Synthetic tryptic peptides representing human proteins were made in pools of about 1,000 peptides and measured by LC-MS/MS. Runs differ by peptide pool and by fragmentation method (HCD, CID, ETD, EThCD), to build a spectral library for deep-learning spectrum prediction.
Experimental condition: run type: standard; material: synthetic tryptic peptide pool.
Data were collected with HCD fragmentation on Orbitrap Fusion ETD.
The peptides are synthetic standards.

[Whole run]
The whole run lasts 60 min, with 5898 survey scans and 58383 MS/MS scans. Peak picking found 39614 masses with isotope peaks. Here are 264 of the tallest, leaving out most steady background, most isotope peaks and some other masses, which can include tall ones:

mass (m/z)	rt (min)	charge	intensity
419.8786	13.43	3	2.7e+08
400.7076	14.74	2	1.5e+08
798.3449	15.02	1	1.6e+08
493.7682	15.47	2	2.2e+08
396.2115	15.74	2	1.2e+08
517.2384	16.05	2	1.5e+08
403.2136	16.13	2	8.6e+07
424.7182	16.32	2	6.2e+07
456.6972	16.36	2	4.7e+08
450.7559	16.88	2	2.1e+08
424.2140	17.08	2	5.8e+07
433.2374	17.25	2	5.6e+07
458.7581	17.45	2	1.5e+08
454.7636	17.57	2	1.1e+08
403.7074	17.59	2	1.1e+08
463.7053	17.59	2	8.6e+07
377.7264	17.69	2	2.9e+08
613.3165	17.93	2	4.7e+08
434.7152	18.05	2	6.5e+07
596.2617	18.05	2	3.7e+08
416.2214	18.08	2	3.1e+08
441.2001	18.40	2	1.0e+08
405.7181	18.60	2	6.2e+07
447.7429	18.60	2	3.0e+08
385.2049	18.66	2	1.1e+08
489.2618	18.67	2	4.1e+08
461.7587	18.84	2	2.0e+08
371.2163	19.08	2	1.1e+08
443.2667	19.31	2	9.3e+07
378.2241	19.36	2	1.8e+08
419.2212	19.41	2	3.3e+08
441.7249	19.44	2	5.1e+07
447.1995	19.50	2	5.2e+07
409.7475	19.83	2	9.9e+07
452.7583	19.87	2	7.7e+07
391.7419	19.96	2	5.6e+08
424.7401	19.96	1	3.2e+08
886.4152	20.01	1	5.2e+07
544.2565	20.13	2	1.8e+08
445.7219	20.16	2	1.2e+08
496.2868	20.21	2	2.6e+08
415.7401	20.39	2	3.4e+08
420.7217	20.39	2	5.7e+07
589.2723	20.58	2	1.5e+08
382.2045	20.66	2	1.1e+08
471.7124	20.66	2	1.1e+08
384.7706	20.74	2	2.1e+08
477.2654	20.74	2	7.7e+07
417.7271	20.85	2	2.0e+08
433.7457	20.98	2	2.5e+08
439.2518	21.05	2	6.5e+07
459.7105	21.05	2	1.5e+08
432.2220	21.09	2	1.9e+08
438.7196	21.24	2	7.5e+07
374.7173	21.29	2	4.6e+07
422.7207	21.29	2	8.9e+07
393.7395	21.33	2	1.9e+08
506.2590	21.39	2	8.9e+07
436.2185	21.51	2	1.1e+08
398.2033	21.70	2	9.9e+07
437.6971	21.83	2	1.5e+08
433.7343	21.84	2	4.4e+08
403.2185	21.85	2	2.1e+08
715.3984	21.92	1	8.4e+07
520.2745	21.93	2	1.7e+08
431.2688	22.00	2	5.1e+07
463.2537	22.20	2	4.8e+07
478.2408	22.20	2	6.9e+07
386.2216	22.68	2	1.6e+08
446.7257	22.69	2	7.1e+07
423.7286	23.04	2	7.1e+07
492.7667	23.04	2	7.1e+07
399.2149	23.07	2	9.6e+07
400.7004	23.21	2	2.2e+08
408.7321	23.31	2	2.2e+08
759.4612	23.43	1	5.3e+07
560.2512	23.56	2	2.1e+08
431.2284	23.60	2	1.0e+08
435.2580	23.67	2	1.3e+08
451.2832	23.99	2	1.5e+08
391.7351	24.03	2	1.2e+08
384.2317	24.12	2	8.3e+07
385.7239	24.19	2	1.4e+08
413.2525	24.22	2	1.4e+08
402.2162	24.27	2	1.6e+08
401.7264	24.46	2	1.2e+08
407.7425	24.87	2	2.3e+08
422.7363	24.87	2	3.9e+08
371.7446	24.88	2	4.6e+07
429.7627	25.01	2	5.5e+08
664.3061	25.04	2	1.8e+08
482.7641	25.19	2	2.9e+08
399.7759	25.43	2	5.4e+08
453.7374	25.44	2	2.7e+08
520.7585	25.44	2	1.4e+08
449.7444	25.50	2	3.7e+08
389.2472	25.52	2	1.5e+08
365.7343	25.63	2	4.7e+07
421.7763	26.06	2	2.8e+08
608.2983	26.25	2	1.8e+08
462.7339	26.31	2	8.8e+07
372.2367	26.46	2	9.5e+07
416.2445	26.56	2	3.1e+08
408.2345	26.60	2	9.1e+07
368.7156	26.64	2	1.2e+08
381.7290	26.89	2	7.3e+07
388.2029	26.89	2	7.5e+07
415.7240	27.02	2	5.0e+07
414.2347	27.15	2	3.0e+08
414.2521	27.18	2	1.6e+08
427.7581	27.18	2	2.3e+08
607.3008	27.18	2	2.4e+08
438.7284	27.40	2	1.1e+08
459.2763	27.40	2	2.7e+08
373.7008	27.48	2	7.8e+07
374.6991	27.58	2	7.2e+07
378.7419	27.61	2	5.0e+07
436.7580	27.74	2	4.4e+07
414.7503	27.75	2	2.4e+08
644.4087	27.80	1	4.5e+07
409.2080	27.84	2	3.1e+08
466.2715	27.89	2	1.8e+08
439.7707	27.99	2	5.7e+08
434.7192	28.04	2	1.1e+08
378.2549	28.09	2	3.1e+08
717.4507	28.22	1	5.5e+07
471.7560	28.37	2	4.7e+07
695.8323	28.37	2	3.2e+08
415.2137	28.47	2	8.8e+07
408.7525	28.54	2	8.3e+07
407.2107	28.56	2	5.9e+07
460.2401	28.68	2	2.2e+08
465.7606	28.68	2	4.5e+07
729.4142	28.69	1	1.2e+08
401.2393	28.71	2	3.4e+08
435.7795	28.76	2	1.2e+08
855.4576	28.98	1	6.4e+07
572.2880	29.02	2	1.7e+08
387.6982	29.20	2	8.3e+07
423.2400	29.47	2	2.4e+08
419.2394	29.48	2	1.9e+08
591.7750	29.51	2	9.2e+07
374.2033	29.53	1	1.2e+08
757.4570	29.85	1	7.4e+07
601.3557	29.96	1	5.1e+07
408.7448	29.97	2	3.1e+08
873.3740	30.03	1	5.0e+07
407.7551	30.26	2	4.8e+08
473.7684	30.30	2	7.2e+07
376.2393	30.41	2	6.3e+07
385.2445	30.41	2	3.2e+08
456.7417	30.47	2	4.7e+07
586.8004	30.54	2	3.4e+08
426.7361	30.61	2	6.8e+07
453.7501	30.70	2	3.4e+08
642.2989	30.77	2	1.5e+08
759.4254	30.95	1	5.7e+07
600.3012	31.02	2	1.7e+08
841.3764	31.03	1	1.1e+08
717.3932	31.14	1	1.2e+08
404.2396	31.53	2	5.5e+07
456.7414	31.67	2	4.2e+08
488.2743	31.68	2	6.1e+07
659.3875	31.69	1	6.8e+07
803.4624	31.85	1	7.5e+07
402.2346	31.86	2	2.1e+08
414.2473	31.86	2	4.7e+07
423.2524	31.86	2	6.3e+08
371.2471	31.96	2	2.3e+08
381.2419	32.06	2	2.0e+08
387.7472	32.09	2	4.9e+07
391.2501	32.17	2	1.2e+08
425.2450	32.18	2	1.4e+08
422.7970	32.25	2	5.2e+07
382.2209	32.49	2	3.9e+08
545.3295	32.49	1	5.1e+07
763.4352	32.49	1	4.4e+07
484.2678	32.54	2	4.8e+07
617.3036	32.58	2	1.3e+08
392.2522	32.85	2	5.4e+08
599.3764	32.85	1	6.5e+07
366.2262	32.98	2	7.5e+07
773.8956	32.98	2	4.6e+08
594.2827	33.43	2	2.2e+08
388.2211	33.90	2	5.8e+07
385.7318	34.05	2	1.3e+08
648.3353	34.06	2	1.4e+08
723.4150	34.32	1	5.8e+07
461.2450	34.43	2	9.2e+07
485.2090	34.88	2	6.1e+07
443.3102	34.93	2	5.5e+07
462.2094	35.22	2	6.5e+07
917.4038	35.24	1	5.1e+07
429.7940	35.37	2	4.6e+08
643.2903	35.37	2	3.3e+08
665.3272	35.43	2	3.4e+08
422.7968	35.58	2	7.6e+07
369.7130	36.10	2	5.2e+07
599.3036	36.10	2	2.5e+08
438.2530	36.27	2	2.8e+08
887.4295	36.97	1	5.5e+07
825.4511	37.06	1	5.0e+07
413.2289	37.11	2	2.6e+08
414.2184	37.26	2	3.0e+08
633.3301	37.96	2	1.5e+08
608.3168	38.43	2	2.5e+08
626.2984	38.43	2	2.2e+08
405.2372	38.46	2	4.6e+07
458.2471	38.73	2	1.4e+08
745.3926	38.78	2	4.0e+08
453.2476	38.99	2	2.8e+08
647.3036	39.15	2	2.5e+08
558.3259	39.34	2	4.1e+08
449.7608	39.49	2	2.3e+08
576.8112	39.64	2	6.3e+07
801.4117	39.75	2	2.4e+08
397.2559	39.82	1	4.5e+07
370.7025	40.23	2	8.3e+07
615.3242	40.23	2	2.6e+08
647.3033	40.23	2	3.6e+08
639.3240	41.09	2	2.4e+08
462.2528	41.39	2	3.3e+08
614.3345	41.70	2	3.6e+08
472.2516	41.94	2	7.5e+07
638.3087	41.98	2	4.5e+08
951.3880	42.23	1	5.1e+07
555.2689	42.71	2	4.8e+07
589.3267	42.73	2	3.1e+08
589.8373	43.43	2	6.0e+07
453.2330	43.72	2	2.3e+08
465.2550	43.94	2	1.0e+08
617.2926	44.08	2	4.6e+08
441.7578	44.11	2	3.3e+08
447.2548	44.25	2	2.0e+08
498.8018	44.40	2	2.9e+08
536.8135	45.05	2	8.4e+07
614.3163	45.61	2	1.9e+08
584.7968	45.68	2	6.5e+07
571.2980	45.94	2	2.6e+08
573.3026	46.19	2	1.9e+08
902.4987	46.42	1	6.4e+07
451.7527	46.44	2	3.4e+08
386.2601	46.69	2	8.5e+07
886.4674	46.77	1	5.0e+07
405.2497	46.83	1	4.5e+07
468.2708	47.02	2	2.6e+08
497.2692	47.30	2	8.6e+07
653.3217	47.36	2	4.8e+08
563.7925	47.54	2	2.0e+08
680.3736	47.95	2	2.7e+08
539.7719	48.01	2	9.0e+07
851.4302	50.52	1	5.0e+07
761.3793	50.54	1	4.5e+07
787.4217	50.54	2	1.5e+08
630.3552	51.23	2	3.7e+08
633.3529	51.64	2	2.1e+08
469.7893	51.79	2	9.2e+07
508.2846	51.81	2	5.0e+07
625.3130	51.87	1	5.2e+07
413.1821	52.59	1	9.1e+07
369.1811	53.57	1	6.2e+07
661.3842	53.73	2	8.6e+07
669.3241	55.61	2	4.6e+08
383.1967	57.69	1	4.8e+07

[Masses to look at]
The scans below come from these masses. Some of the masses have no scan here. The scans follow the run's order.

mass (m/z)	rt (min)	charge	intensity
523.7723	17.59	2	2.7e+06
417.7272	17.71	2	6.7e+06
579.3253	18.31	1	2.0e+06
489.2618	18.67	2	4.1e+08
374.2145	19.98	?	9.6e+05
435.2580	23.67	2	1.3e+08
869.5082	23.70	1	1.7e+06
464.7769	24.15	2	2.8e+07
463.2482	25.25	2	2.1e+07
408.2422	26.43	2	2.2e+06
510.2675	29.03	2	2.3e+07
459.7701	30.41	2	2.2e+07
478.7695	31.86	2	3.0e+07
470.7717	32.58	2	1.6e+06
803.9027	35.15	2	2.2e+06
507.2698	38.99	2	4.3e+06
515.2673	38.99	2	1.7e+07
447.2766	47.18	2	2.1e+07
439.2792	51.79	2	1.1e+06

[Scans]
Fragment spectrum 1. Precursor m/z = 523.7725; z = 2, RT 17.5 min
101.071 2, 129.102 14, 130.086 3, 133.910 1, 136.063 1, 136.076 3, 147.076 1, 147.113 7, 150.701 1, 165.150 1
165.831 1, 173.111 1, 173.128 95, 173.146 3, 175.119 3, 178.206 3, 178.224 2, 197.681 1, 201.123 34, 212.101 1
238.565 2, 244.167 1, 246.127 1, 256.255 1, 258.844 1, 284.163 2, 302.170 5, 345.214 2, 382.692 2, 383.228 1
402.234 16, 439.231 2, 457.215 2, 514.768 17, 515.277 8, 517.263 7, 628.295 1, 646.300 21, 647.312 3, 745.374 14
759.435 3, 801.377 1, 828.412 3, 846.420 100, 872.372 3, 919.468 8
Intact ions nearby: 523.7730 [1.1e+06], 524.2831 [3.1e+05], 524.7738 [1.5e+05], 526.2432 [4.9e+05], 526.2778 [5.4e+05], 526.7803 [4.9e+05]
Annotation: y1 +K = 147.113; y3 +PT = 345.214; y4 +G = 402.234; y5 +D = 517.263; y6 +E = 646.300; y7 +V = 745.374; y8 +T = 846.420; b2 +TV = 201.123; b3 +T = 302.170; y1-H2O = 129.102; y1-NH3 = 130.086; y6-H2O = 628.295; y8-H2O = 828.412; b3-H2O = 284.163; b4-H2O = 383.228; a2 = 173.128; p-H2O^2 = 514.768
Peptide candidates: {"TVTVEDGPTK": "confident, 99%"}

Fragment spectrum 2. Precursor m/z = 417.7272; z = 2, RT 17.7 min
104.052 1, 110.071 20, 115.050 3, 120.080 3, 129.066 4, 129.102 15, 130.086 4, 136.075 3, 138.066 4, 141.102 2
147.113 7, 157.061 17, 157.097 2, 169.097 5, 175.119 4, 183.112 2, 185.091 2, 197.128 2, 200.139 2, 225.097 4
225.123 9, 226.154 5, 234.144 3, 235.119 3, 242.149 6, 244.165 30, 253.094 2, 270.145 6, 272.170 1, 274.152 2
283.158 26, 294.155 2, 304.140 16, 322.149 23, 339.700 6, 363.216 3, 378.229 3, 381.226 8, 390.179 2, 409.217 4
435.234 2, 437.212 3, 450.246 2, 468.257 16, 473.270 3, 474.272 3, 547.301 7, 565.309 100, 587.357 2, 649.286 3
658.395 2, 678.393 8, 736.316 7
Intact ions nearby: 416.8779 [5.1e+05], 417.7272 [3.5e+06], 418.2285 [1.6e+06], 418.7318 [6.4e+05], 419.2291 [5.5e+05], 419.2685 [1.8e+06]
Annotation: y1 +K = 147.113; y2 +P = 244.165; y3 +H = 381.226; y4 +S = 468.257; y5 +P = 565.309; y5^2 = 283.158; y6 +L = 678.393; y6^2 = 339.700; b1 +[Acetyl]-N = 157.061; b2 +L = 270.145; y1-H2O = 129.102; y1-NH3 = 130.086; y2-H2O = 226.154; y3-H2O = 363.216; y4-H2O = 450.246; y5-H2O = 547.301; y5-H2O^2 = 274.152; a1 = 129.066; a2 = 242.149; p-NH3^2 = 409.217; int. PS-CO = 157.097; int. PS = 185.091; int. SH = 225.097; int. HP = 235.119; int. PSH-H2O = 304.140; int. PSH = 322.149; int. LPSH = 435.234; immonium H = 110.071
Peptide candidates: {"[Acetyl]-NLPSHPK": "fairly confident, 90%"}

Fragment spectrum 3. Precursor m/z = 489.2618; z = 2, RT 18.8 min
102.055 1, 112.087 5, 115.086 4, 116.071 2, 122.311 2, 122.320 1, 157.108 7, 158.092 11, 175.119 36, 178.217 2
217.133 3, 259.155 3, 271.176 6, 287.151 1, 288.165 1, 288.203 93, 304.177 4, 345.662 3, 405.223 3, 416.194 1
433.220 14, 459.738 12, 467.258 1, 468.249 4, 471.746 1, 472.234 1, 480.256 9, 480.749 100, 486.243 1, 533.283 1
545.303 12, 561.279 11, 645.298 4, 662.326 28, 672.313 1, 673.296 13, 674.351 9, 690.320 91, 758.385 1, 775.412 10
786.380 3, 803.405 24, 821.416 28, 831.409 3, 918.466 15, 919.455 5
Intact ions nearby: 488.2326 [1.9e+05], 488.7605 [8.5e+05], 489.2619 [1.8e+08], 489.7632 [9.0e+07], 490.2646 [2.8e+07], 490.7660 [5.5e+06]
Annotation: y1 +R = 175.119; y2 +L = 288.203; y4 +QE = 545.303; y5 +E = 674.351; y6 +F = 821.416; b2 +RF = 304.177; b3 +E = 433.220; b4 +Q = 561.279; b5 +E = 690.320; b5^2 = 345.662; b6 +L = 803.405; y1-H2O = 157.108; y1-NH3 = 158.092; y2-NH3 = 271.176; b2-NH3 = 287.151; b3-NH3 = 416.194; b5-H2O = 672.313; b5-NH3 = 673.296; b6-NH3 = 786.380; a3 = 405.223; a4 = 533.283; a5 = 662.326; a6 = 775.412; p-H2O^2 = 480.256; p-NH3^2 = 480.749; immonium E = 102.055; immonium R-NH3 = 112.087
Peptide candidates: {"RFEQELR": "fairly confident, 95%"}

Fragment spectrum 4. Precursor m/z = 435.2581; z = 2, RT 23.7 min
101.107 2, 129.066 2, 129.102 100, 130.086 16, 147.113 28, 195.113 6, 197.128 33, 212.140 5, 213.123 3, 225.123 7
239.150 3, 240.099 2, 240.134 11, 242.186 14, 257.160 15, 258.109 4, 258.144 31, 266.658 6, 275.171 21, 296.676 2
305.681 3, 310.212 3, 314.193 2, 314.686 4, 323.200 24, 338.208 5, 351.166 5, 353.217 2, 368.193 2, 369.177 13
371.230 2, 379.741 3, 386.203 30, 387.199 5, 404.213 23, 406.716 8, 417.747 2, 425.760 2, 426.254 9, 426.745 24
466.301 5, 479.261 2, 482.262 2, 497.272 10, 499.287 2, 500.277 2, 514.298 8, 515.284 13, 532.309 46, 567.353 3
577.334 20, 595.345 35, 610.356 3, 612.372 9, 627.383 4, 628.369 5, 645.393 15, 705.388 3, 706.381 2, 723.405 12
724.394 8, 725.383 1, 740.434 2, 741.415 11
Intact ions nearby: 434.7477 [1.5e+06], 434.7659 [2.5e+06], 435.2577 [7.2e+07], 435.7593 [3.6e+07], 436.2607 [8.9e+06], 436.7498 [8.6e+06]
Annotation: y1 +K = 147.113; y2 +Q = 275.171; y3 +E = 404.213; y4 +K = 532.309; y4^2 = 266.658; y5 +L = 645.393; y5^2 = 323.200; y6^2 +L = 379.741; b2 +[Gln->pyro-Glu]-QL = 225.123; b3 +L = 338.208; b4 +K = 466.301; b5 +E = 595.345; b6 +Q = 723.405; y1-H2O = 129.102; y1-NH3 = 130.086; y2-H2O = 257.160; y2-NH3 = 258.144; y3-H2O = 386.203; y4-H2O = 514.298; y4-NH3 = 515.284; y5-H2O = 627.383; y5-NH3 = 628.369; y5-H2O^2 = 314.193; y5-NH3^2 = 314.686; y6-NH3^2 = 371.230; b5-H2O = 577.334; b6-H2O = 705.388; b6-NH3 = 706.381; a2 = 197.128; a3 = 310.212; a5 = 567.353; p-H2O^2 = 426.254; p-NH3^2 = 426.745; int. EQ-H2O = 240.099; int. LK = 242.186; int. EQ = 258.109; int. LKEQ = 499.287; immonium K = 101.107
Peptide candidates: {"[Gln->pyro-Glu]-QLLKEQK": "fairly confident, 90%"}

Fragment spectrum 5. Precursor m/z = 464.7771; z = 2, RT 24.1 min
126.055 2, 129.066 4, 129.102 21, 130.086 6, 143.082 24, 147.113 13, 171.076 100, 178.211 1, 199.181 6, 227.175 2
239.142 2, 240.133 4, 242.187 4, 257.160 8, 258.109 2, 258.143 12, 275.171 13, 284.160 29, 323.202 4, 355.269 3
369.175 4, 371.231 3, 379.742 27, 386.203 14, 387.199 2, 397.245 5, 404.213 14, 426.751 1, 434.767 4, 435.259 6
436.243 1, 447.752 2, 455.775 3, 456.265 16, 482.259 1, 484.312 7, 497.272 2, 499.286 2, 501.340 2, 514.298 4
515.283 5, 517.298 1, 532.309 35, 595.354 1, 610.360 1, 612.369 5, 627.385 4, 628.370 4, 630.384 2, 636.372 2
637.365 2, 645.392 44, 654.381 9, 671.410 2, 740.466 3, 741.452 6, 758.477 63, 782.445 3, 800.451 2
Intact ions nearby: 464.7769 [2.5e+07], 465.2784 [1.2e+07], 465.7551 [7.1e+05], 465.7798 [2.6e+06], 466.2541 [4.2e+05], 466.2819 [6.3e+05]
Relative to scan 4, the neutral mass is about 59.04 Da heavier. The peaks in common include scan 4's y1, y2, y3, y4, y5, y5^2 and y6^2. Shifted by that mass: that scan's b2 to 284.160, b3 to 397.245, b5 to 654.381, b6 to 782.445.
Annotation: y1 +K = 147.113; y2 +Q = 275.171; y3 +E = 404.213; y4 +K = 532.309; y5 +L = 645.392; y5^2 = 323.202; y6 +L = 758.477; y6^2 = 379.742; b1 +[Acetyl]-Q = 171.076; b2 +L = 284.160; b3 +L = 397.245; b5 +KE = 654.381; b6 +Q = 782.445; y1-H2O = 129.102; y1-NH3 = 130.086; y2-H2O = 257.160; y2-NH3 = 258.143; y3-H2O = 386.203; y4-H2O = 514.298; y4-NH3 = 515.283; y5-H2O = 627.385; y5-NH3 = 628.370; y6-H2O = 740.466; y6-NH3 = 741.452; y6-NH3^2 = 371.231; b5-H2O = 636.372; a1 = 143.082; p-H2O^2 = 455.775; p-NH3^2 = 456.265; int. LL-CO = 199.181; int. LL = 227.175; int. LK = 242.187; int. EQ = 258.109; int. LLK = 355.269; int. LLKE = 484.312; int. LKEQ = 499.286
Peptide candidates: {"[Acetyl]-QLLKEQK": "fairly confident, 90%"}

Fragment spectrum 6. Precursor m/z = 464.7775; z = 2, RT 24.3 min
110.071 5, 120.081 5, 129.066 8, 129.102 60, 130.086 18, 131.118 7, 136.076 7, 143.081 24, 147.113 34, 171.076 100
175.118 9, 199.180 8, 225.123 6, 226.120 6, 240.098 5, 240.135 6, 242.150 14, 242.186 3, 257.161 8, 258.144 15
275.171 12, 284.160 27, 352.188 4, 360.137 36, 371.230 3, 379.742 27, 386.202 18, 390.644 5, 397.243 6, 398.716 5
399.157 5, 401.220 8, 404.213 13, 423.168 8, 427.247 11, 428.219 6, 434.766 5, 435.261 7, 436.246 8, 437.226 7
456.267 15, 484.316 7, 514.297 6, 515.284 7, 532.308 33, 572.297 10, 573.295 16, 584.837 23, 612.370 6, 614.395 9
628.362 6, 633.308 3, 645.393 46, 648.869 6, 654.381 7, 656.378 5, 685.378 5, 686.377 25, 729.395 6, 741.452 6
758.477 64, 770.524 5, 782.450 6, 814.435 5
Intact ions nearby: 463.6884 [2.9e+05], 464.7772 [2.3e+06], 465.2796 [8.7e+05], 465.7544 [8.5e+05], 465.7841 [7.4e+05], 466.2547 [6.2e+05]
The same precursor as scan 5 and at about the same time. Recurring here: that scan's b5, y1, y2, y3, y4, y5, y6 and y6^2.
Annotation: y1 +K = 147.113; y2 +Q = 275.171; y3 +E = 404.213; y4 +K = 532.308; y5 +L = 645.393; y6 +L = 758.477; y6^2 = 379.742; b1 +[Acetyl]-Q = 171.076; b2 +L = 284.160; b3 +L = 397.243; b5 +KE = 654.381; y1-H2O = 129.102; y1-NH3 = 130.086; y2-H2O = 257.161; y2-NH3 = 258.144; y3-H2O = 386.202; y4-H2O = 514.297; y4-NH3 = 515.284; y5-NH3 = 628.362; y6-NH3 = 741.452; y6-NH3^2 = 371.230; a1 = 143.081; p-NH3^2 = 456.267; int. LK = 242.186; int. LLKE = 484.316
Peptide candidates: {"[Acetyl]-QLLKEQK": "fairly confident, 90%"}

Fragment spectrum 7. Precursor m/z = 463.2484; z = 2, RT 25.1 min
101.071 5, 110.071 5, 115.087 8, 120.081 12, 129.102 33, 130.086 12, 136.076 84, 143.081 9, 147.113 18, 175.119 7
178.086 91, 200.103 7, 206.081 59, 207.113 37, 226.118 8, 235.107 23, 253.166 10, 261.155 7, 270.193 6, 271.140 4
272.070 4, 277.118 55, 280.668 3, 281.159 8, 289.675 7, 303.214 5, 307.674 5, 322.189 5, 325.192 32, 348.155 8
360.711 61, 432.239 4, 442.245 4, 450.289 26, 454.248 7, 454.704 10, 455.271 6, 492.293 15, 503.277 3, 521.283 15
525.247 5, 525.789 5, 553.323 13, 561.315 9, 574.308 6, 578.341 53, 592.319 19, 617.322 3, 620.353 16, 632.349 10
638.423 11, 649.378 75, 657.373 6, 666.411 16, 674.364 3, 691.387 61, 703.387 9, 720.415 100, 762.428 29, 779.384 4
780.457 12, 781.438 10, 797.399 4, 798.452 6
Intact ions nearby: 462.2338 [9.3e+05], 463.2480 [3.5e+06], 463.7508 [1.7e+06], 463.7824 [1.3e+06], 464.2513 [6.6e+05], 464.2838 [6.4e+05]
Annotation: y1 +K = 147.113; y2 +R = 303.214; y4 +QF = 578.341; y4^2 = 289.675; y5 +A = 649.378; y5^2 = 325.192; y6 +A = 720.415; y6^2 = 360.711; b1 +[Acetyl]-Y = 206.081; b2 +A = 277.118; b3 +A = 348.155; b6 +QFR = 779.384; y1-H2O = 129.102; y1-NH3 = 130.086; y4-NH3 = 561.315; y4-NH3^2 = 281.159; y5-NH3 = 632.349; y6-NH3 = 703.387; a1 = 178.086; p-H2O^2 = 454.248; int. AA-CO = 115.087; int. AA = 143.081; int. AQ = 200.103; int. AAQ = 271.140; int. QFR = 432.239; immonium Q = 101.071; immonium F = 120.081; immonium Y = 136.076
Peptide candidates: {"[Acetyl]-YAAQFRK": "fairly confident, 85%"}

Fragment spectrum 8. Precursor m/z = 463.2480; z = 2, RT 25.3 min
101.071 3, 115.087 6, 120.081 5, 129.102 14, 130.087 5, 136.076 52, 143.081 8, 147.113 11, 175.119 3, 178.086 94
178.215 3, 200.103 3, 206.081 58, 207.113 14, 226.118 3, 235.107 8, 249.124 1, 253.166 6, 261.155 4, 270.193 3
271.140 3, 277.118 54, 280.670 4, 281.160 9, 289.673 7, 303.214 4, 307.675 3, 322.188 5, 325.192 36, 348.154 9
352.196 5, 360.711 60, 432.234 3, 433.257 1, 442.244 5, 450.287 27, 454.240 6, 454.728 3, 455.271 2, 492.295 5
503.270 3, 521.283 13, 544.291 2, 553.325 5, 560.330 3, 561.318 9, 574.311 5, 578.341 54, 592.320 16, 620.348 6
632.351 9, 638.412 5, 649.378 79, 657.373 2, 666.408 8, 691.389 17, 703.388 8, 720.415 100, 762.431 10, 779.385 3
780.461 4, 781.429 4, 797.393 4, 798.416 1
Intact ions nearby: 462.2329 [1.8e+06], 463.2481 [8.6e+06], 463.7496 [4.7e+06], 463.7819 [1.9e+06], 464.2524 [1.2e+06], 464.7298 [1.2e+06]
Same precursor as scan 7 and at about the same time. The peaks in common include scan 7's y1, y2, y4, y4^2, y5, y5^2, y6 and y6^2.
Annotation: y1 +K = 147.113; y2 +R = 303.214; y4 +QF = 578.341; y4^2 = 289.673; y5 +A = 649.378; y5^2 = 325.192; y6 +A = 720.415; y6^2 = 360.711; b1 +[Acetyl]-Y = 206.081; b2 +A = 277.118; b3 +A = 348.154; b6 +QFR = 779.385; y1-H2O = 129.102; y1-NH3 = 130.087; y3-NH3 = 433.257; y4-H2O = 560.330; y4-NH3 = 561.318; y4-NH3^2 = 281.160; y5-NH3 = 632.351; y6-NH3 = 703.388; y6-NH3^2 = 352.196; a1 = 178.086; a2 = 249.124; p-H2O^2 = 454.240; int. AA-CO = 115.087; int. AA = 143.081; int. AQ = 200.103; int. AAQ = 271.140; int. QFR = 432.234; int. AQFR = 503.270; immonium Q = 101.071; immonium F = 120.081; immonium Y = 136.076
Peptide candidates: {"[Acetyl]-YAAQFRK": "fairly confident, 85%"}

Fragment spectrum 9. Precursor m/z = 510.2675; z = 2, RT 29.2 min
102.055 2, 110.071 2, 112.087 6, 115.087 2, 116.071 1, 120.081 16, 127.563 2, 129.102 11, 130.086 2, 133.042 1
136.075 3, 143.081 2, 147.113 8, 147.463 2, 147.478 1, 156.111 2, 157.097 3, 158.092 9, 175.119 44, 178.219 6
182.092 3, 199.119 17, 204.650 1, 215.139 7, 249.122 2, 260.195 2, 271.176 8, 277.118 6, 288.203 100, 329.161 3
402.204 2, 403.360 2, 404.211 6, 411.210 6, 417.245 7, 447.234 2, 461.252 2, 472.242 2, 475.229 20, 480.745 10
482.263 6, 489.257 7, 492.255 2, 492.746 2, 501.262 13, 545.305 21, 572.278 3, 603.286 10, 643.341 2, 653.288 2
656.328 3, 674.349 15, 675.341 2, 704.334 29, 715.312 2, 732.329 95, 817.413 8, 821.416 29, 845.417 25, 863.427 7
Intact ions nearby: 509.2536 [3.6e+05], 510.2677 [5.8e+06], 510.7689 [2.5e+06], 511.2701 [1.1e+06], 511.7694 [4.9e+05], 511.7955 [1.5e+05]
Relative to scan 3, this peptide measures about 42.01 Da heavier. Recurring here: scan 3's y1, y2, y4, y5 and y6. Shifted by that mass: that scan's b3 to 475.229, b4 to 603.286, b5 to 732.329, b6 to 845.417.
Annotation: y1 +R = 175.119; y2 +L = 288.203; y3 +E = 417.245; y4 +Q = 545.305; y5 +E = 674.349; y6 +F = 821.416; y6^2 = 411.210; b1 +[Acetyl]-R = 199.119; b3 +FE = 475.229; b4 +Q = 603.286; b5 +E = 732.329; b6 +L = 845.417; y1-NH3 = 158.092; y2-NH3 = 271.176; y6-H2O^2 = 402.204; b2-NH3 = 329.161; a3 = 447.234; a5 = 704.334; p-H2O^2 = 501.262; int. FE-CO = 249.122; int. FE = 277.118; immonium E = 102.055; immonium R-NH3 = 112.087; immonium F = 120.081
Peptide candidates: {"[Acetyl]-RFEQELR": "fairly confident, 85%"}

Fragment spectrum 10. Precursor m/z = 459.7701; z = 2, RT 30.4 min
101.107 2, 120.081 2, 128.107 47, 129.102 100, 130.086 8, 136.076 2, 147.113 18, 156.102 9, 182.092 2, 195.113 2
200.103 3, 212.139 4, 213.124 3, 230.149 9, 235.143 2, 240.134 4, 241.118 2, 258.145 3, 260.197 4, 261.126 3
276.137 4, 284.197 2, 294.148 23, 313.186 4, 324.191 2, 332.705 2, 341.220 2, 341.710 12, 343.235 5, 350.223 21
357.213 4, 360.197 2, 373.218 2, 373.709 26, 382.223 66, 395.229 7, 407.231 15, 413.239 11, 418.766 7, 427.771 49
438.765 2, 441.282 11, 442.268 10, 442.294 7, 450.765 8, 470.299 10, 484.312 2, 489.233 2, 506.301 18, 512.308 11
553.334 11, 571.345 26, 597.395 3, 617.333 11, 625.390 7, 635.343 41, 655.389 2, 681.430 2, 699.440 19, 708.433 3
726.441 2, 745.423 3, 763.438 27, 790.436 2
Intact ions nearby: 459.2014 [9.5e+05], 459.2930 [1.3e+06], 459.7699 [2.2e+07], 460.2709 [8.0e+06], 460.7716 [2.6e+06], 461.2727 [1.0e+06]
Annotation: y1 +K = 147.113; y2 +M[Oxidation] = 294.148; y3 +I = 407.231; y4 +V = 506.301; y5 +E = 635.343; y6 +K = 763.438; y6^2 = 382.223; b1 +[Acetyl]-I = 156.102; b2 +K = 284.197; b3 +E = 413.239; b4 +V = 512.308; b5 +I = 625.390; y1-H2O = 129.102; y1-NH3 = 130.086; y2-CH4SO = 230.149; y2-H2O = 276.137; y3-CH4SO = 343.235; y5-CH4SO = 571.345; y5-H2O = 617.333; y6-CH4SO = 699.440; y6-H2O = 745.423; y6-CH4SO^2 = 350.223; y6-H2O^2 = 373.218; y6-NH3^2 = 373.709; b3-H2O = 395.229; b6-CH4SO = 708.433; a1 = 128.107; a4 = 484.312; a5 = 597.395; p-CH4SO^2 = 427.771; p-H2O^2 = 450.765; int. KE-H2O = 240.134; int. KE = 258.145; int. IM[Oxidation] = 261.126; int. KEV = 357.213; int. VIM[Oxidation] = 360.197; int. KEVI = 470.299; immonium K = 101.107
Peptide candidates: {"[Acetyl]-IKEVIM[Oxidation]K": "fairly confident, 90%"}

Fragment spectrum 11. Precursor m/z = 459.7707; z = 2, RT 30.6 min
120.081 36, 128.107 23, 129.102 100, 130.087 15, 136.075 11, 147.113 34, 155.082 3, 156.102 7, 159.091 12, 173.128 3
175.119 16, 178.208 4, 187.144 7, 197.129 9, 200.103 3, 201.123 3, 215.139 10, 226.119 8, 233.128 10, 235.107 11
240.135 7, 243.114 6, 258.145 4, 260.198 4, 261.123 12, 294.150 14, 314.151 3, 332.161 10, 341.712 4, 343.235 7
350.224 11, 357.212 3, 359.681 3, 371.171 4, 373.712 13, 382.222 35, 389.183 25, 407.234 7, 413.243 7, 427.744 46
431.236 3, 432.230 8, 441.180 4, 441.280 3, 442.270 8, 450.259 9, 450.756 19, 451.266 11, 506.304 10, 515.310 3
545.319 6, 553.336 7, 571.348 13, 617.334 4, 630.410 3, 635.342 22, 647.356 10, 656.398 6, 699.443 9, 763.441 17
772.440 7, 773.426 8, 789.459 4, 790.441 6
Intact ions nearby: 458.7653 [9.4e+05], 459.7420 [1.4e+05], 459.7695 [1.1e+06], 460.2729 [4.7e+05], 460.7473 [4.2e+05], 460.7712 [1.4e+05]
Same precursor as scan 10 and at about the same time. Shared peaks include that scan's b3, y1, y2, y3, y4, y5, y6 and y6^2.
Annotation: y1 +K = 147.113; y2 +M[Oxidation] = 294.150; y3 +I = 407.234; y4 +V = 506.304; y5 +E = 635.342; y6 +K = 763.441; y6^2 = 382.222; b1 +[Acetyl]-I = 156.102; b3 +KE = 413.243; b6 +VIM[Oxidation] = 772.440; y1-H2O = 129.102; y1-NH3 = 130.087; y3-CH4SO = 343.235; y5-CH4SO = 571.348; y5-H2O = 617.334; y6-CH4SO = 699.443; y6-CH4SO^2 = 350.224; y6-NH3^2 = 373.712; a1 = 128.107; p-H2O^2 = 450.756; p-NH3^2 = 451.266; int. KEV = 357.212
Peptide candidates: {"[Acetyl]-IKEVIM[Oxidation]K": "fairly confident, 90%"}

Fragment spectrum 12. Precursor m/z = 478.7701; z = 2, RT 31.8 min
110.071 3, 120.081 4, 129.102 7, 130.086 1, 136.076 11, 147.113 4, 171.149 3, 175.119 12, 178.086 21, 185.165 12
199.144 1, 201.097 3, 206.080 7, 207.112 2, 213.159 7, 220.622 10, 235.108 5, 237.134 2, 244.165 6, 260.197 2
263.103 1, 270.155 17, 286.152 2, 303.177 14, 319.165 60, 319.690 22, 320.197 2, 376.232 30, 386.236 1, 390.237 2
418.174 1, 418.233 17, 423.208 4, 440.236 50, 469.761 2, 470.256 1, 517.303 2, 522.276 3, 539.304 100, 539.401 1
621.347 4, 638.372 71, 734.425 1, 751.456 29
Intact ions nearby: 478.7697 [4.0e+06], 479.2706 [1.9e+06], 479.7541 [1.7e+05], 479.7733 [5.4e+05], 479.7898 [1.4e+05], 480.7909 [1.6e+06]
Annotation: y1 +R = 175.119; y2 +Q = 303.177; y3 +H = 440.236; y4 +V = 539.304; y4^2 = 270.155; y5 +V = 638.372; y5^2 = 319.690; y6 +L = 751.456; y6^2 = 376.232; b1 +[Acetyl]-Y = 206.080; b2 +L = 319.165; b3 +V = 418.233; b4 +V = 517.303; y2-NH3 = 286.152; y3-NH3 = 423.208; y4-NH3 = 522.276; y5-NH3 = 621.347; y6-NH3 = 734.425; a1 = 178.086; a3 = 390.237; p-H2O^2 = 469.761; p-NH3^2 = 470.256; int. VV-CO = 171.149; int. LV-CO = 185.165; int. VV = 199.144; int. LV = 213.159; int. VH = 237.134; immonium H = 110.071; immonium Y = 136.076
Peptide candidates: {"[Acetyl]-YLVVHQR": "fairly confident, 90%"}

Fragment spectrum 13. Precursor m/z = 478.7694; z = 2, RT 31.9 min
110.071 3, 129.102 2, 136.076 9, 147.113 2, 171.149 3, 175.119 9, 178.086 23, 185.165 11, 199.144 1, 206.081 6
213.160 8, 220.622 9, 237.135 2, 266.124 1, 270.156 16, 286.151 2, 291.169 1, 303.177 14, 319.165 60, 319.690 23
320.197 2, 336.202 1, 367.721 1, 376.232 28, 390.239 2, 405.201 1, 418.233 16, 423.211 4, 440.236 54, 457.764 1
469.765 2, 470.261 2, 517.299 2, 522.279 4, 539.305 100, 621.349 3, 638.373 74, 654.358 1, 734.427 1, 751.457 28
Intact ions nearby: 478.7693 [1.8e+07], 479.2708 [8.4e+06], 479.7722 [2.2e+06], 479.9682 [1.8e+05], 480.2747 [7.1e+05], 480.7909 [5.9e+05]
The same precursor as scan 12 and at about the same time. Recurring here: scan 12's y2, y3, y4, y4^2, y5, y5^2, y6 and y6^2.
Annotation: y1 +R = 175.119; y2 +Q = 303.177; y3 +H = 440.236; y4 +V = 539.305; y4^2 = 270.156; y5 +V = 638.373; y5^2 = 319.690; y6 +L = 751.457; y6^2 = 376.232; b1 +[Acetyl]-Y = 206.081; b2 +L = 319.165; b3 +V = 418.233; b4 +V = 517.299; b5 +H = 654.358; y2-NH3 = 286.151; y3-NH3 = 423.211; y4-NH3 = 522.279; y5-NH3 = 621.349; y6-NH3 = 734.427; y6-NH3^2 = 367.721; a1 = 178.086; a2 = 291.169; a3 = 390.239; p-H2O^2 = 469.765; p-NH3^2 = 470.261; int. VV-CO = 171.149; int. LV-CO = 185.165; int. VV = 199.144; int. LV = 213.160; int. VH = 237.135; int. HQ = 266.124; int. VVH = 336.202; immonium H = 110.071; immonium Y = 136.076
Peptide candidates: {"[Acetyl]-YLVVHQR": "fairly confident, 90%"}

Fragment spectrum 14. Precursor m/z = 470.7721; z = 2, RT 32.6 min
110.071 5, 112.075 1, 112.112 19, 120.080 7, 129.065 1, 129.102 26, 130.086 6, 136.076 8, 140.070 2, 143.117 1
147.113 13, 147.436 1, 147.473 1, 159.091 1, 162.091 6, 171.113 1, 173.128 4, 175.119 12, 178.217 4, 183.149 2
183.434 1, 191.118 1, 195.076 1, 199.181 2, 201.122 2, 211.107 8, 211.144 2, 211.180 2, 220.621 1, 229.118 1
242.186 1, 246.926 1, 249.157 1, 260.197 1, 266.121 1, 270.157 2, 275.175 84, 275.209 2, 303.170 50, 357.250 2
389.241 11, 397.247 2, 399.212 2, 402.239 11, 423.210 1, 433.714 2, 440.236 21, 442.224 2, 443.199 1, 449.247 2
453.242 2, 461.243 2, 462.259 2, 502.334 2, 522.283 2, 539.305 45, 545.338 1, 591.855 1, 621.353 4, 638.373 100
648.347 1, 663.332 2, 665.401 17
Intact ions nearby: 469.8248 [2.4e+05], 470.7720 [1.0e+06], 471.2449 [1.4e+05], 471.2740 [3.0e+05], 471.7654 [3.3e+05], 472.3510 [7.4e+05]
Compared with scan 13, this peptide measures about 15.99 Da lighter. The peaks in common include scan 13's y1, y3, y4 and y4^2. Shifted by that mass: scan 13's b2 to 303.170, b3 to 402.239, b5 to 638.373.
Annotation: y1 +R = 175.119; y3 +HQ = 440.236; y4 +V = 539.305; y4^2 = 270.157; b2 +[Delta:H(2)C(2)]-YL = 303.170; b3 +V = 402.239; b5 +VH = 638.373; y3-NH3 = 423.210; y4-NH3 = 522.283; y5-NH3 = 621.353; a1 = 162.091; a2 = 275.175; p-NH3^2 = 462.259; immonium H = 110.071; immonium Y = 136.076
Peptide candidates: {"[Delta:H(2)C(2)]-YLVVHQR": "tentative, 50%"}

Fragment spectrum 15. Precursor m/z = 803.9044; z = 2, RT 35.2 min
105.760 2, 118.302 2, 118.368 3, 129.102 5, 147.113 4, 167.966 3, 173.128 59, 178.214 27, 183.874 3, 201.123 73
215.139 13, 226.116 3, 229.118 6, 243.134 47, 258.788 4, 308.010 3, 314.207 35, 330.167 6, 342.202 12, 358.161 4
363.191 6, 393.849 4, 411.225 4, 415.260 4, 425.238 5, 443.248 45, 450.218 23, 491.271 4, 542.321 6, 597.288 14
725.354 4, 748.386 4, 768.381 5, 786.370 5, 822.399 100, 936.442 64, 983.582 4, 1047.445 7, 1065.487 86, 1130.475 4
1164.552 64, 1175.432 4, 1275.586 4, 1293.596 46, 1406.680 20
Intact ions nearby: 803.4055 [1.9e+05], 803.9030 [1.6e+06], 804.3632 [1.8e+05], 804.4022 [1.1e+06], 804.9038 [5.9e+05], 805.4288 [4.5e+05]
Annotation: y1 +K = 147.113; y3 +SE = 363.191; y4 +S = 450.218; y5 +F = 597.288; y7 +PQ = 822.399; y8 +N = 936.442; y9 +E = 1065.487; y10 +V = 1164.552; y11 +E = 1293.596; y12 +I = 1406.680; b2 +SI = 201.123; b3 +I = 314.207; b4 +E = 443.248; b5 +V = 542.321; y1-H2O = 129.102; y11-H2O = 1275.586; b4-H2O = 425.238; b7-NH3 = 768.381; a2 = 173.128; int. IE-CO = 215.139; int. EV = 229.118; int. IE = 243.134; int. IEV = 342.202; int. EVE = 358.161
Peptide candidates: {"SIIEVENPQFSSEK": "confident, 99%"}

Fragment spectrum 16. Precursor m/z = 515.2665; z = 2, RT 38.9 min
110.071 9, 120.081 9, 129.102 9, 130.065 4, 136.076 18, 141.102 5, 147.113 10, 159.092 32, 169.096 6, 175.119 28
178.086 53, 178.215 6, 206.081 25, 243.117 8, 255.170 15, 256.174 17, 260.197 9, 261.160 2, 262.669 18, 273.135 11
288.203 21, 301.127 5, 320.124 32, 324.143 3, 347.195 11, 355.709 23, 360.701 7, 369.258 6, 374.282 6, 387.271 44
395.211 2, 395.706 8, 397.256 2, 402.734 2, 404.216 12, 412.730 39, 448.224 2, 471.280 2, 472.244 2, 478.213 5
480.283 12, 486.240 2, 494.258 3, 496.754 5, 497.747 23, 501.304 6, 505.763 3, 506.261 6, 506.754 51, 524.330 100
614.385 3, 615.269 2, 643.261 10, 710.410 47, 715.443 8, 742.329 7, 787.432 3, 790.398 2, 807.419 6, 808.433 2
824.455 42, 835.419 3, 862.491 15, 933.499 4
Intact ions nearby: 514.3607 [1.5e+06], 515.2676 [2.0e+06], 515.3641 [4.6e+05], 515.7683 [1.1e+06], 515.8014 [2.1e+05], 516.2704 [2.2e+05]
Annotation: y1 +R = 175.119; y2 +L = 288.203; y3 +V = 387.271; y4 +H = 524.330; y4^2 = 262.669; y5 +W = 710.410; y5^2 = 355.709; y6 +N = 824.455; y6^2 = 412.730; b1 +[Acetyl]-Y = 206.081; b2 +N = 320.124; b4 +WH = 643.261; b5 +V = 742.329; y3-H2O = 369.258; y5-NH3^2 = 347.195; y6-NH3 = 807.419; y6-NH3^2 = 404.216; a1 = 178.086; a3 = 478.213; a4 = 615.269; p-H2O^2 = 506.261; p-NH3^2 = 506.754; int. NW-CO = 273.135; int. NW = 301.127; int. WH = 324.143; immonium H = 110.071; immonium Y = 136.076; immonium W = 159.092
Peptide candidates: {"[Acetyl]-YNWHVLR": "fairly confident, 85%"}

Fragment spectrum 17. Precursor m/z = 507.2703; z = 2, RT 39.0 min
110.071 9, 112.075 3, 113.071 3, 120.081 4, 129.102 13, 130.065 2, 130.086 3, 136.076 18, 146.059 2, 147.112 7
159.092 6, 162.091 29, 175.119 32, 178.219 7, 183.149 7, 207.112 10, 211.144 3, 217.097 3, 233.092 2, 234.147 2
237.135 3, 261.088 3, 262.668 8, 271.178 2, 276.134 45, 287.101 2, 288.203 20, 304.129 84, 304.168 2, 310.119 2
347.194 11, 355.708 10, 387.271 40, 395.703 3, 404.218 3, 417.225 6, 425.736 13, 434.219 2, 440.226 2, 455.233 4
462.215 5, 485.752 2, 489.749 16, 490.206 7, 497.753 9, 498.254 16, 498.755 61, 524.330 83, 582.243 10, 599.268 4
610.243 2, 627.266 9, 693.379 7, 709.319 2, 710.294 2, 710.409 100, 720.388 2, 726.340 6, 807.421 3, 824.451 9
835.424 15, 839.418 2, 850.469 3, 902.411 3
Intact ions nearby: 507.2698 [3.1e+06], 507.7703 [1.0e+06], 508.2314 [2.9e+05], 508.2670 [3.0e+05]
Against scan 16, the neutral mass is about 15.99 Da lighter. Shared peaks include that scan's y1, y2, y3, y4, y4^2, y5, y5^2 and y6. Shifted by that mass: scan 16's b2 to 304.129, b4 to 627.266, b5 to 726.340.
Annotation: y1 +R = 175.119; y2 +L = 288.203; y3 +V = 387.271; y4 +H = 524.330; y4^2 = 262.668; y5 +W = 710.409; y5^2 = 355.708; y6 +N = 824.451; b2 +[Delta:H(2)C(2)]-YN = 304.129; b3 +W = 490.206; b4 +H = 627.266; b5 +V = 726.340; b6 +L = 839.418; y2-NH3 = 271.178; y5-NH3 = 693.379; y5-NH3^2 = 347.194; y6-NH3 = 807.421; y6-NH3^2 = 404.218; b2-NH3 = 287.101; b4-NH3 = 610.243; a1 = 162.091; a2 = 276.134; a3 = 462.215; a4 = 599.268; p-NH3^2 = 498.755; int. HV = 237.135; immonium H = 110.071; immonium Y = 136.076; immonium W = 159.092
Peptide candidates: {"[Delta:H(2)C(2)]-YNWHVLR": "leaning, 80%"}

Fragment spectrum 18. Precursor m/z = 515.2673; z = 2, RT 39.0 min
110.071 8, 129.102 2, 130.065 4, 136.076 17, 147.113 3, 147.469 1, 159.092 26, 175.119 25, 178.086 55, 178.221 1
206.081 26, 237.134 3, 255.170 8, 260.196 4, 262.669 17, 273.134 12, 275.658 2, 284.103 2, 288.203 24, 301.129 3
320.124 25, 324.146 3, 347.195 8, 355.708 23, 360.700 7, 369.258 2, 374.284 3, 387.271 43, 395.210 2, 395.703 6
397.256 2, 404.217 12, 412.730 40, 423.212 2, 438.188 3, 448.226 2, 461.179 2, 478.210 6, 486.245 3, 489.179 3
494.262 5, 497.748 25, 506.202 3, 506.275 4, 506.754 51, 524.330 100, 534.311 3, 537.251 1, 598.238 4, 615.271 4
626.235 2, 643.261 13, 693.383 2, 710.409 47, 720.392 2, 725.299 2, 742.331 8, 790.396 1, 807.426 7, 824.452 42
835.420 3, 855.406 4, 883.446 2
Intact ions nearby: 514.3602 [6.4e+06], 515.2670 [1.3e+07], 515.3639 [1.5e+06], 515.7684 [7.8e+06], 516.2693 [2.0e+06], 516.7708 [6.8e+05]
Same precursor as scan 16 and at about the same time. Shared peaks include that scan's y2, y3, y4, y4^2, y5, y5^2, y6 and y6^2.
Annotation: y1 +R = 175.119; y2 +L = 288.203; y3 +V = 387.271; y4 +H = 524.330; y4^2 = 262.669; y5 +W = 710.409; y5^2 = 355.708; y6 +N = 824.452; y6^2 = 412.730; b1 +[Acetyl]-Y = 206.081; b2 +N = 320.124; b3 +W = 506.202; b4 +H = 643.261; b5 +V = 742.331; b6 +L = 855.406; y3-H2O = 369.258; y5-NH3 = 693.383; y5-NH3^2 = 347.195; y6-NH3 = 807.426; y6-NH3^2 = 404.217; b3-NH3 = 489.179; b4-NH3 = 626.235; b5-NH3 = 725.299; a1 = 178.086; a3 = 478.210; a4 = 615.271; p-NH3^2 = 506.754; int. HV = 237.134; int. NW-CO = 273.134; int. NW = 301.129; int. WH = 324.146; int. WHV = 423.212; int. NWH = 438.188; immonium H = 110.071; immonium Y = 136.076; immonium W = 159.092
Peptide candidates: {"[Acetyl]-YNWHVLR": "leaning, 80%"}

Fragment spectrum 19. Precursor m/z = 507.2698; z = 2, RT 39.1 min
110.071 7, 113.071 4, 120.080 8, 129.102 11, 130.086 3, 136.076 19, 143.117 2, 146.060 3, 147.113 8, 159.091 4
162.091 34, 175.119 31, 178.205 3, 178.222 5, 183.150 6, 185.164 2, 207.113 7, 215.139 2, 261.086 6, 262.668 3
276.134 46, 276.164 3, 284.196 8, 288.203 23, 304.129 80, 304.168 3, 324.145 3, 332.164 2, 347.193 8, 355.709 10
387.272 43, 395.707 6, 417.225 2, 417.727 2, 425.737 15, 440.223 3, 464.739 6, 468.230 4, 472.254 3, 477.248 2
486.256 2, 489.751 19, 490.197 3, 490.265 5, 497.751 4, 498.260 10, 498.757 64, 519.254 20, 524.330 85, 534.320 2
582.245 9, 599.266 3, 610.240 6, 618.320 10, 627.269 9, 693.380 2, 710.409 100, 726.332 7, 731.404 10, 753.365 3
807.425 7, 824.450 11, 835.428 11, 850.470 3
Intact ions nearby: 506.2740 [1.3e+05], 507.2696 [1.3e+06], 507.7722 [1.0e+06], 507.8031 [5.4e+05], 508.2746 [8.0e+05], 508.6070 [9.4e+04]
Compared with scan 16, this peptide measures about 15.99 Da lighter. Shared peaks include that scan's y1, y2, y3, y4, y4^2, y5, y5^2 and y6. Moved by the same mass: scan 16's b2 to 304.129, b4 to 627.269, b5 to 726.332.
Annotation: y1 +R = 175.119; y2 +L = 288.203; y3 +V = 387.272; y4 +H = 524.330; y4^2 = 262.668; y5 +W = 710.409; y5^2 = 355.709; y6 +N = 824.450; b2 +[Delta:H(2)C(2)]-YN = 304.129; b4 +WH = 627.269; b5 +V = 726.332; y5-NH3 = 693.380; y5-NH3^2 = 347.193; y6-NH3 = 807.425; b4-NH3 = 610.240; a1 = 162.091; a2 = 276.134; p-H2O^2 = 498.260; p-NH3^2 = 498.757; int. WH = 324.145; immonium H = 110.071; immonium Y = 136.076; immonium W = 159.091
Peptide candidates: {"[Delta:H(2)C(2)]-YNWHVLR": "fairly confident, 85%"}

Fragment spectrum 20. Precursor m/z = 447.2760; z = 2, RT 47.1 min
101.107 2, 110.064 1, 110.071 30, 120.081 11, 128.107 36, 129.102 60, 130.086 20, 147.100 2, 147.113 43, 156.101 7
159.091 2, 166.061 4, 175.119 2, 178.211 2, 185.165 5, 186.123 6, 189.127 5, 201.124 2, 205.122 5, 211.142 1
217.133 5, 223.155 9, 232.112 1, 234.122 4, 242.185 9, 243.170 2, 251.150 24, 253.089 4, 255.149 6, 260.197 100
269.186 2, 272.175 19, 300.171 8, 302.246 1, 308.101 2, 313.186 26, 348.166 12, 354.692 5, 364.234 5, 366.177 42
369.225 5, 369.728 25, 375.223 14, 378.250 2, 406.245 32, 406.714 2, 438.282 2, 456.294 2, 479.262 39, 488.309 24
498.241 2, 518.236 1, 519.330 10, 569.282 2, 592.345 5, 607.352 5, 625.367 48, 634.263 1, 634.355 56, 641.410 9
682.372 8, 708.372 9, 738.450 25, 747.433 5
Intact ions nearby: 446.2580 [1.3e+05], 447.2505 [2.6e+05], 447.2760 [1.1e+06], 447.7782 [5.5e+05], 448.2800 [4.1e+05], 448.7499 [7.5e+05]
Annotation: y1 +K = 147.113; y2 +L = 260.197; y3 +D = 375.223; y4 +L = 488.309; y5 +H = 625.367; y5^2 = 313.186; y6 +I = 738.450; y6^2 = 369.728; b1 +[Acetyl]-I = 156.101; b2 +I = 269.186; b3 +H = 406.245; b4 +L = 519.330; b5 +D = 634.355; b6 +L = 747.433; y1-H2O = 129.102; y1-NH3 = 130.086; y2-H2O = 242.185; y2-NH3 = 243.170; y5-H2O = 607.352; a1 = 128.107; a3 = 378.250; int. IH-CO = 223.155; int. IH = 251.150; int. IHL = 364.234; int. HLD = 366.177; int. IHLD = 479.262; immonium K = 101.107; immonium H = 110.071
Peptide candidates: {"[Acetyl]-IIHLDLK": "doubtful, 30%", "[Acetyl]-LLHLDLK": "doubtful, 30%", "[Acetyl]-ILHLDLK": "doubtful, 30%"}
The I/L forms fit the peaks equally well.

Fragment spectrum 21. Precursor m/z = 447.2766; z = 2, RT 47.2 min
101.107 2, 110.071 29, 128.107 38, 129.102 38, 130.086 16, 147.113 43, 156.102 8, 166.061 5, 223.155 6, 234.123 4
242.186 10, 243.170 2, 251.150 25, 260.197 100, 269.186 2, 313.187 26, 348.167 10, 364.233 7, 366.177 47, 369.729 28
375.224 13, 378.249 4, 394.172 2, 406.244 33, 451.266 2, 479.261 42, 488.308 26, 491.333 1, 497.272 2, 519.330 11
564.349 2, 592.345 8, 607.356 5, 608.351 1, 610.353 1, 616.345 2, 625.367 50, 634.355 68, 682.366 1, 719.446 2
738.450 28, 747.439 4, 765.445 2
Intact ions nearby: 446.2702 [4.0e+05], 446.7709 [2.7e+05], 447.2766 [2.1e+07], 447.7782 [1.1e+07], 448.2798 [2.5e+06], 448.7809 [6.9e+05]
Annotation: y1 +K = 147.113; y2 +L = 260.197; y3 +D = 375.224; y4 +L = 488.308; y5 +H = 625.367; y5^2 = 313.187; y6 +I = 738.450; y6^2 = 369.729; b1 +[Acetyl]-I = 156.102; b2 +I = 269.186; b3 +H = 406.244; b4 +L = 519.330; b5 +D = 634.355; b6 +L = 747.439; y1-H2O = 129.102; y1-NH3 = 130.086; y2-H2O = 242.186; y2-NH3 = 243.170; y5-H2O = 607.356; b5-H2O = 616.345; a1 = 128.107; a3 = 378.249; a4 = 491.333; a6 = 719.446; int. IH-CO = 223.155; int. IH = 251.150; int. IHL = 364.233; int. HLD = 366.177; int. IHLD = 479.261; immonium K = 101.107; immonium H = 110.071
Peptide candidates: {"[Acetyl]-IIHLDLK": "doubtful, 30%", "[Acetyl]-LLHLDLK": "doubtful, 30%", "[Acetyl]-ILHLDLK": "doubtful, 30%"}
The I/L forms fit the peaks equally well.

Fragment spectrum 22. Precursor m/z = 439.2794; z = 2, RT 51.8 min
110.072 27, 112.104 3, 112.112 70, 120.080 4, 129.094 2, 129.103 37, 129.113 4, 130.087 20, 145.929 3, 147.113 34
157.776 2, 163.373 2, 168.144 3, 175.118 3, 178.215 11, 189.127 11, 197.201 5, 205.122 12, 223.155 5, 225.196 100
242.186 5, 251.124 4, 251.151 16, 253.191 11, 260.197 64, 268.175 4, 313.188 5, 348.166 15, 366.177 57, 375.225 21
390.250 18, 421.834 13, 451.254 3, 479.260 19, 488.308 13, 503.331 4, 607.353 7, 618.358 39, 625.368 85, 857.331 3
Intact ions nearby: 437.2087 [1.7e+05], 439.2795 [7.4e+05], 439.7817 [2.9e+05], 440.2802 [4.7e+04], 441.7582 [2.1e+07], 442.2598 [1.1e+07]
Annotation: y1 +K = 147.113; y2 +L = 260.197; y3 +D = 375.225; y4 +L = 488.308; y5 +H = 625.368; y5^2 = 313.188; b2 +[Delta:H(2)C(2)]-II = 253.191; b3 +H = 390.250; b4 +L = 503.331; b5 +D = 618.358; y1-H2O = 129.103; y1-NH3 = 130.087; y2-H2O = 242.186; y5-H2O = 607.353; a1 = 112.112; a2 = 225.196; int. IH-CO = 223.155; int. IH = 251.151; int. HLD = 366.177; int. IHLD = 479.260; immonium H = 110.072
Peptide candidates: {"[Delta:H(2)C(2)]-IIHLDLK": "doubtful, 30%", "[Delta:H(2)C(2)]-LLHLDLK": "doubtful, 30%", "[Delta:H(2)C(2)]-ILHLDLK": "doubtful, 30%"}
The I/L forms fit the peaks equally well.

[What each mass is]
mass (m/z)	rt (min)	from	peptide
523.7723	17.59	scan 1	TVTVEDGPTK
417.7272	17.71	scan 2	[Acetyl]-NLPSHPK
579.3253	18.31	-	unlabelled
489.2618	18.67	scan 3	RFEQELR
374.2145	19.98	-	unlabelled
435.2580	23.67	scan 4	[Gln->pyro-Glu]-QLLKEQK
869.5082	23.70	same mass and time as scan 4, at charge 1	[Gln->pyro-Glu]-QLLKEQK
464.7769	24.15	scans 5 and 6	[Acetyl]-QLLKEQK
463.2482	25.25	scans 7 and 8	[Acetyl]-YAAQFRK
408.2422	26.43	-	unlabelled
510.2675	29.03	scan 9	[Acetyl]-RFEQELR
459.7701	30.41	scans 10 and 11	[Acetyl]-IKEVIM[Oxidation]K
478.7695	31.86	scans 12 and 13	[Acetyl]-YLVVHQR
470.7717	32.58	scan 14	[Delta:H(2)C(2)]-YLVVHQR (uncertain)
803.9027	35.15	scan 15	SIIEVENPQFSSEK
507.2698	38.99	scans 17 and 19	[Delta:H(2)C(2)]-YNWHVLR
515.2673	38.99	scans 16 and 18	[Acetyl]-YNWHVLR
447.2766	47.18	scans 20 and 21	[Acetyl]-IIHLDLK (I or L uncertain)
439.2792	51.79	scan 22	[Delta:H(2)C(2)]-IIHLDLK (I or L uncertain)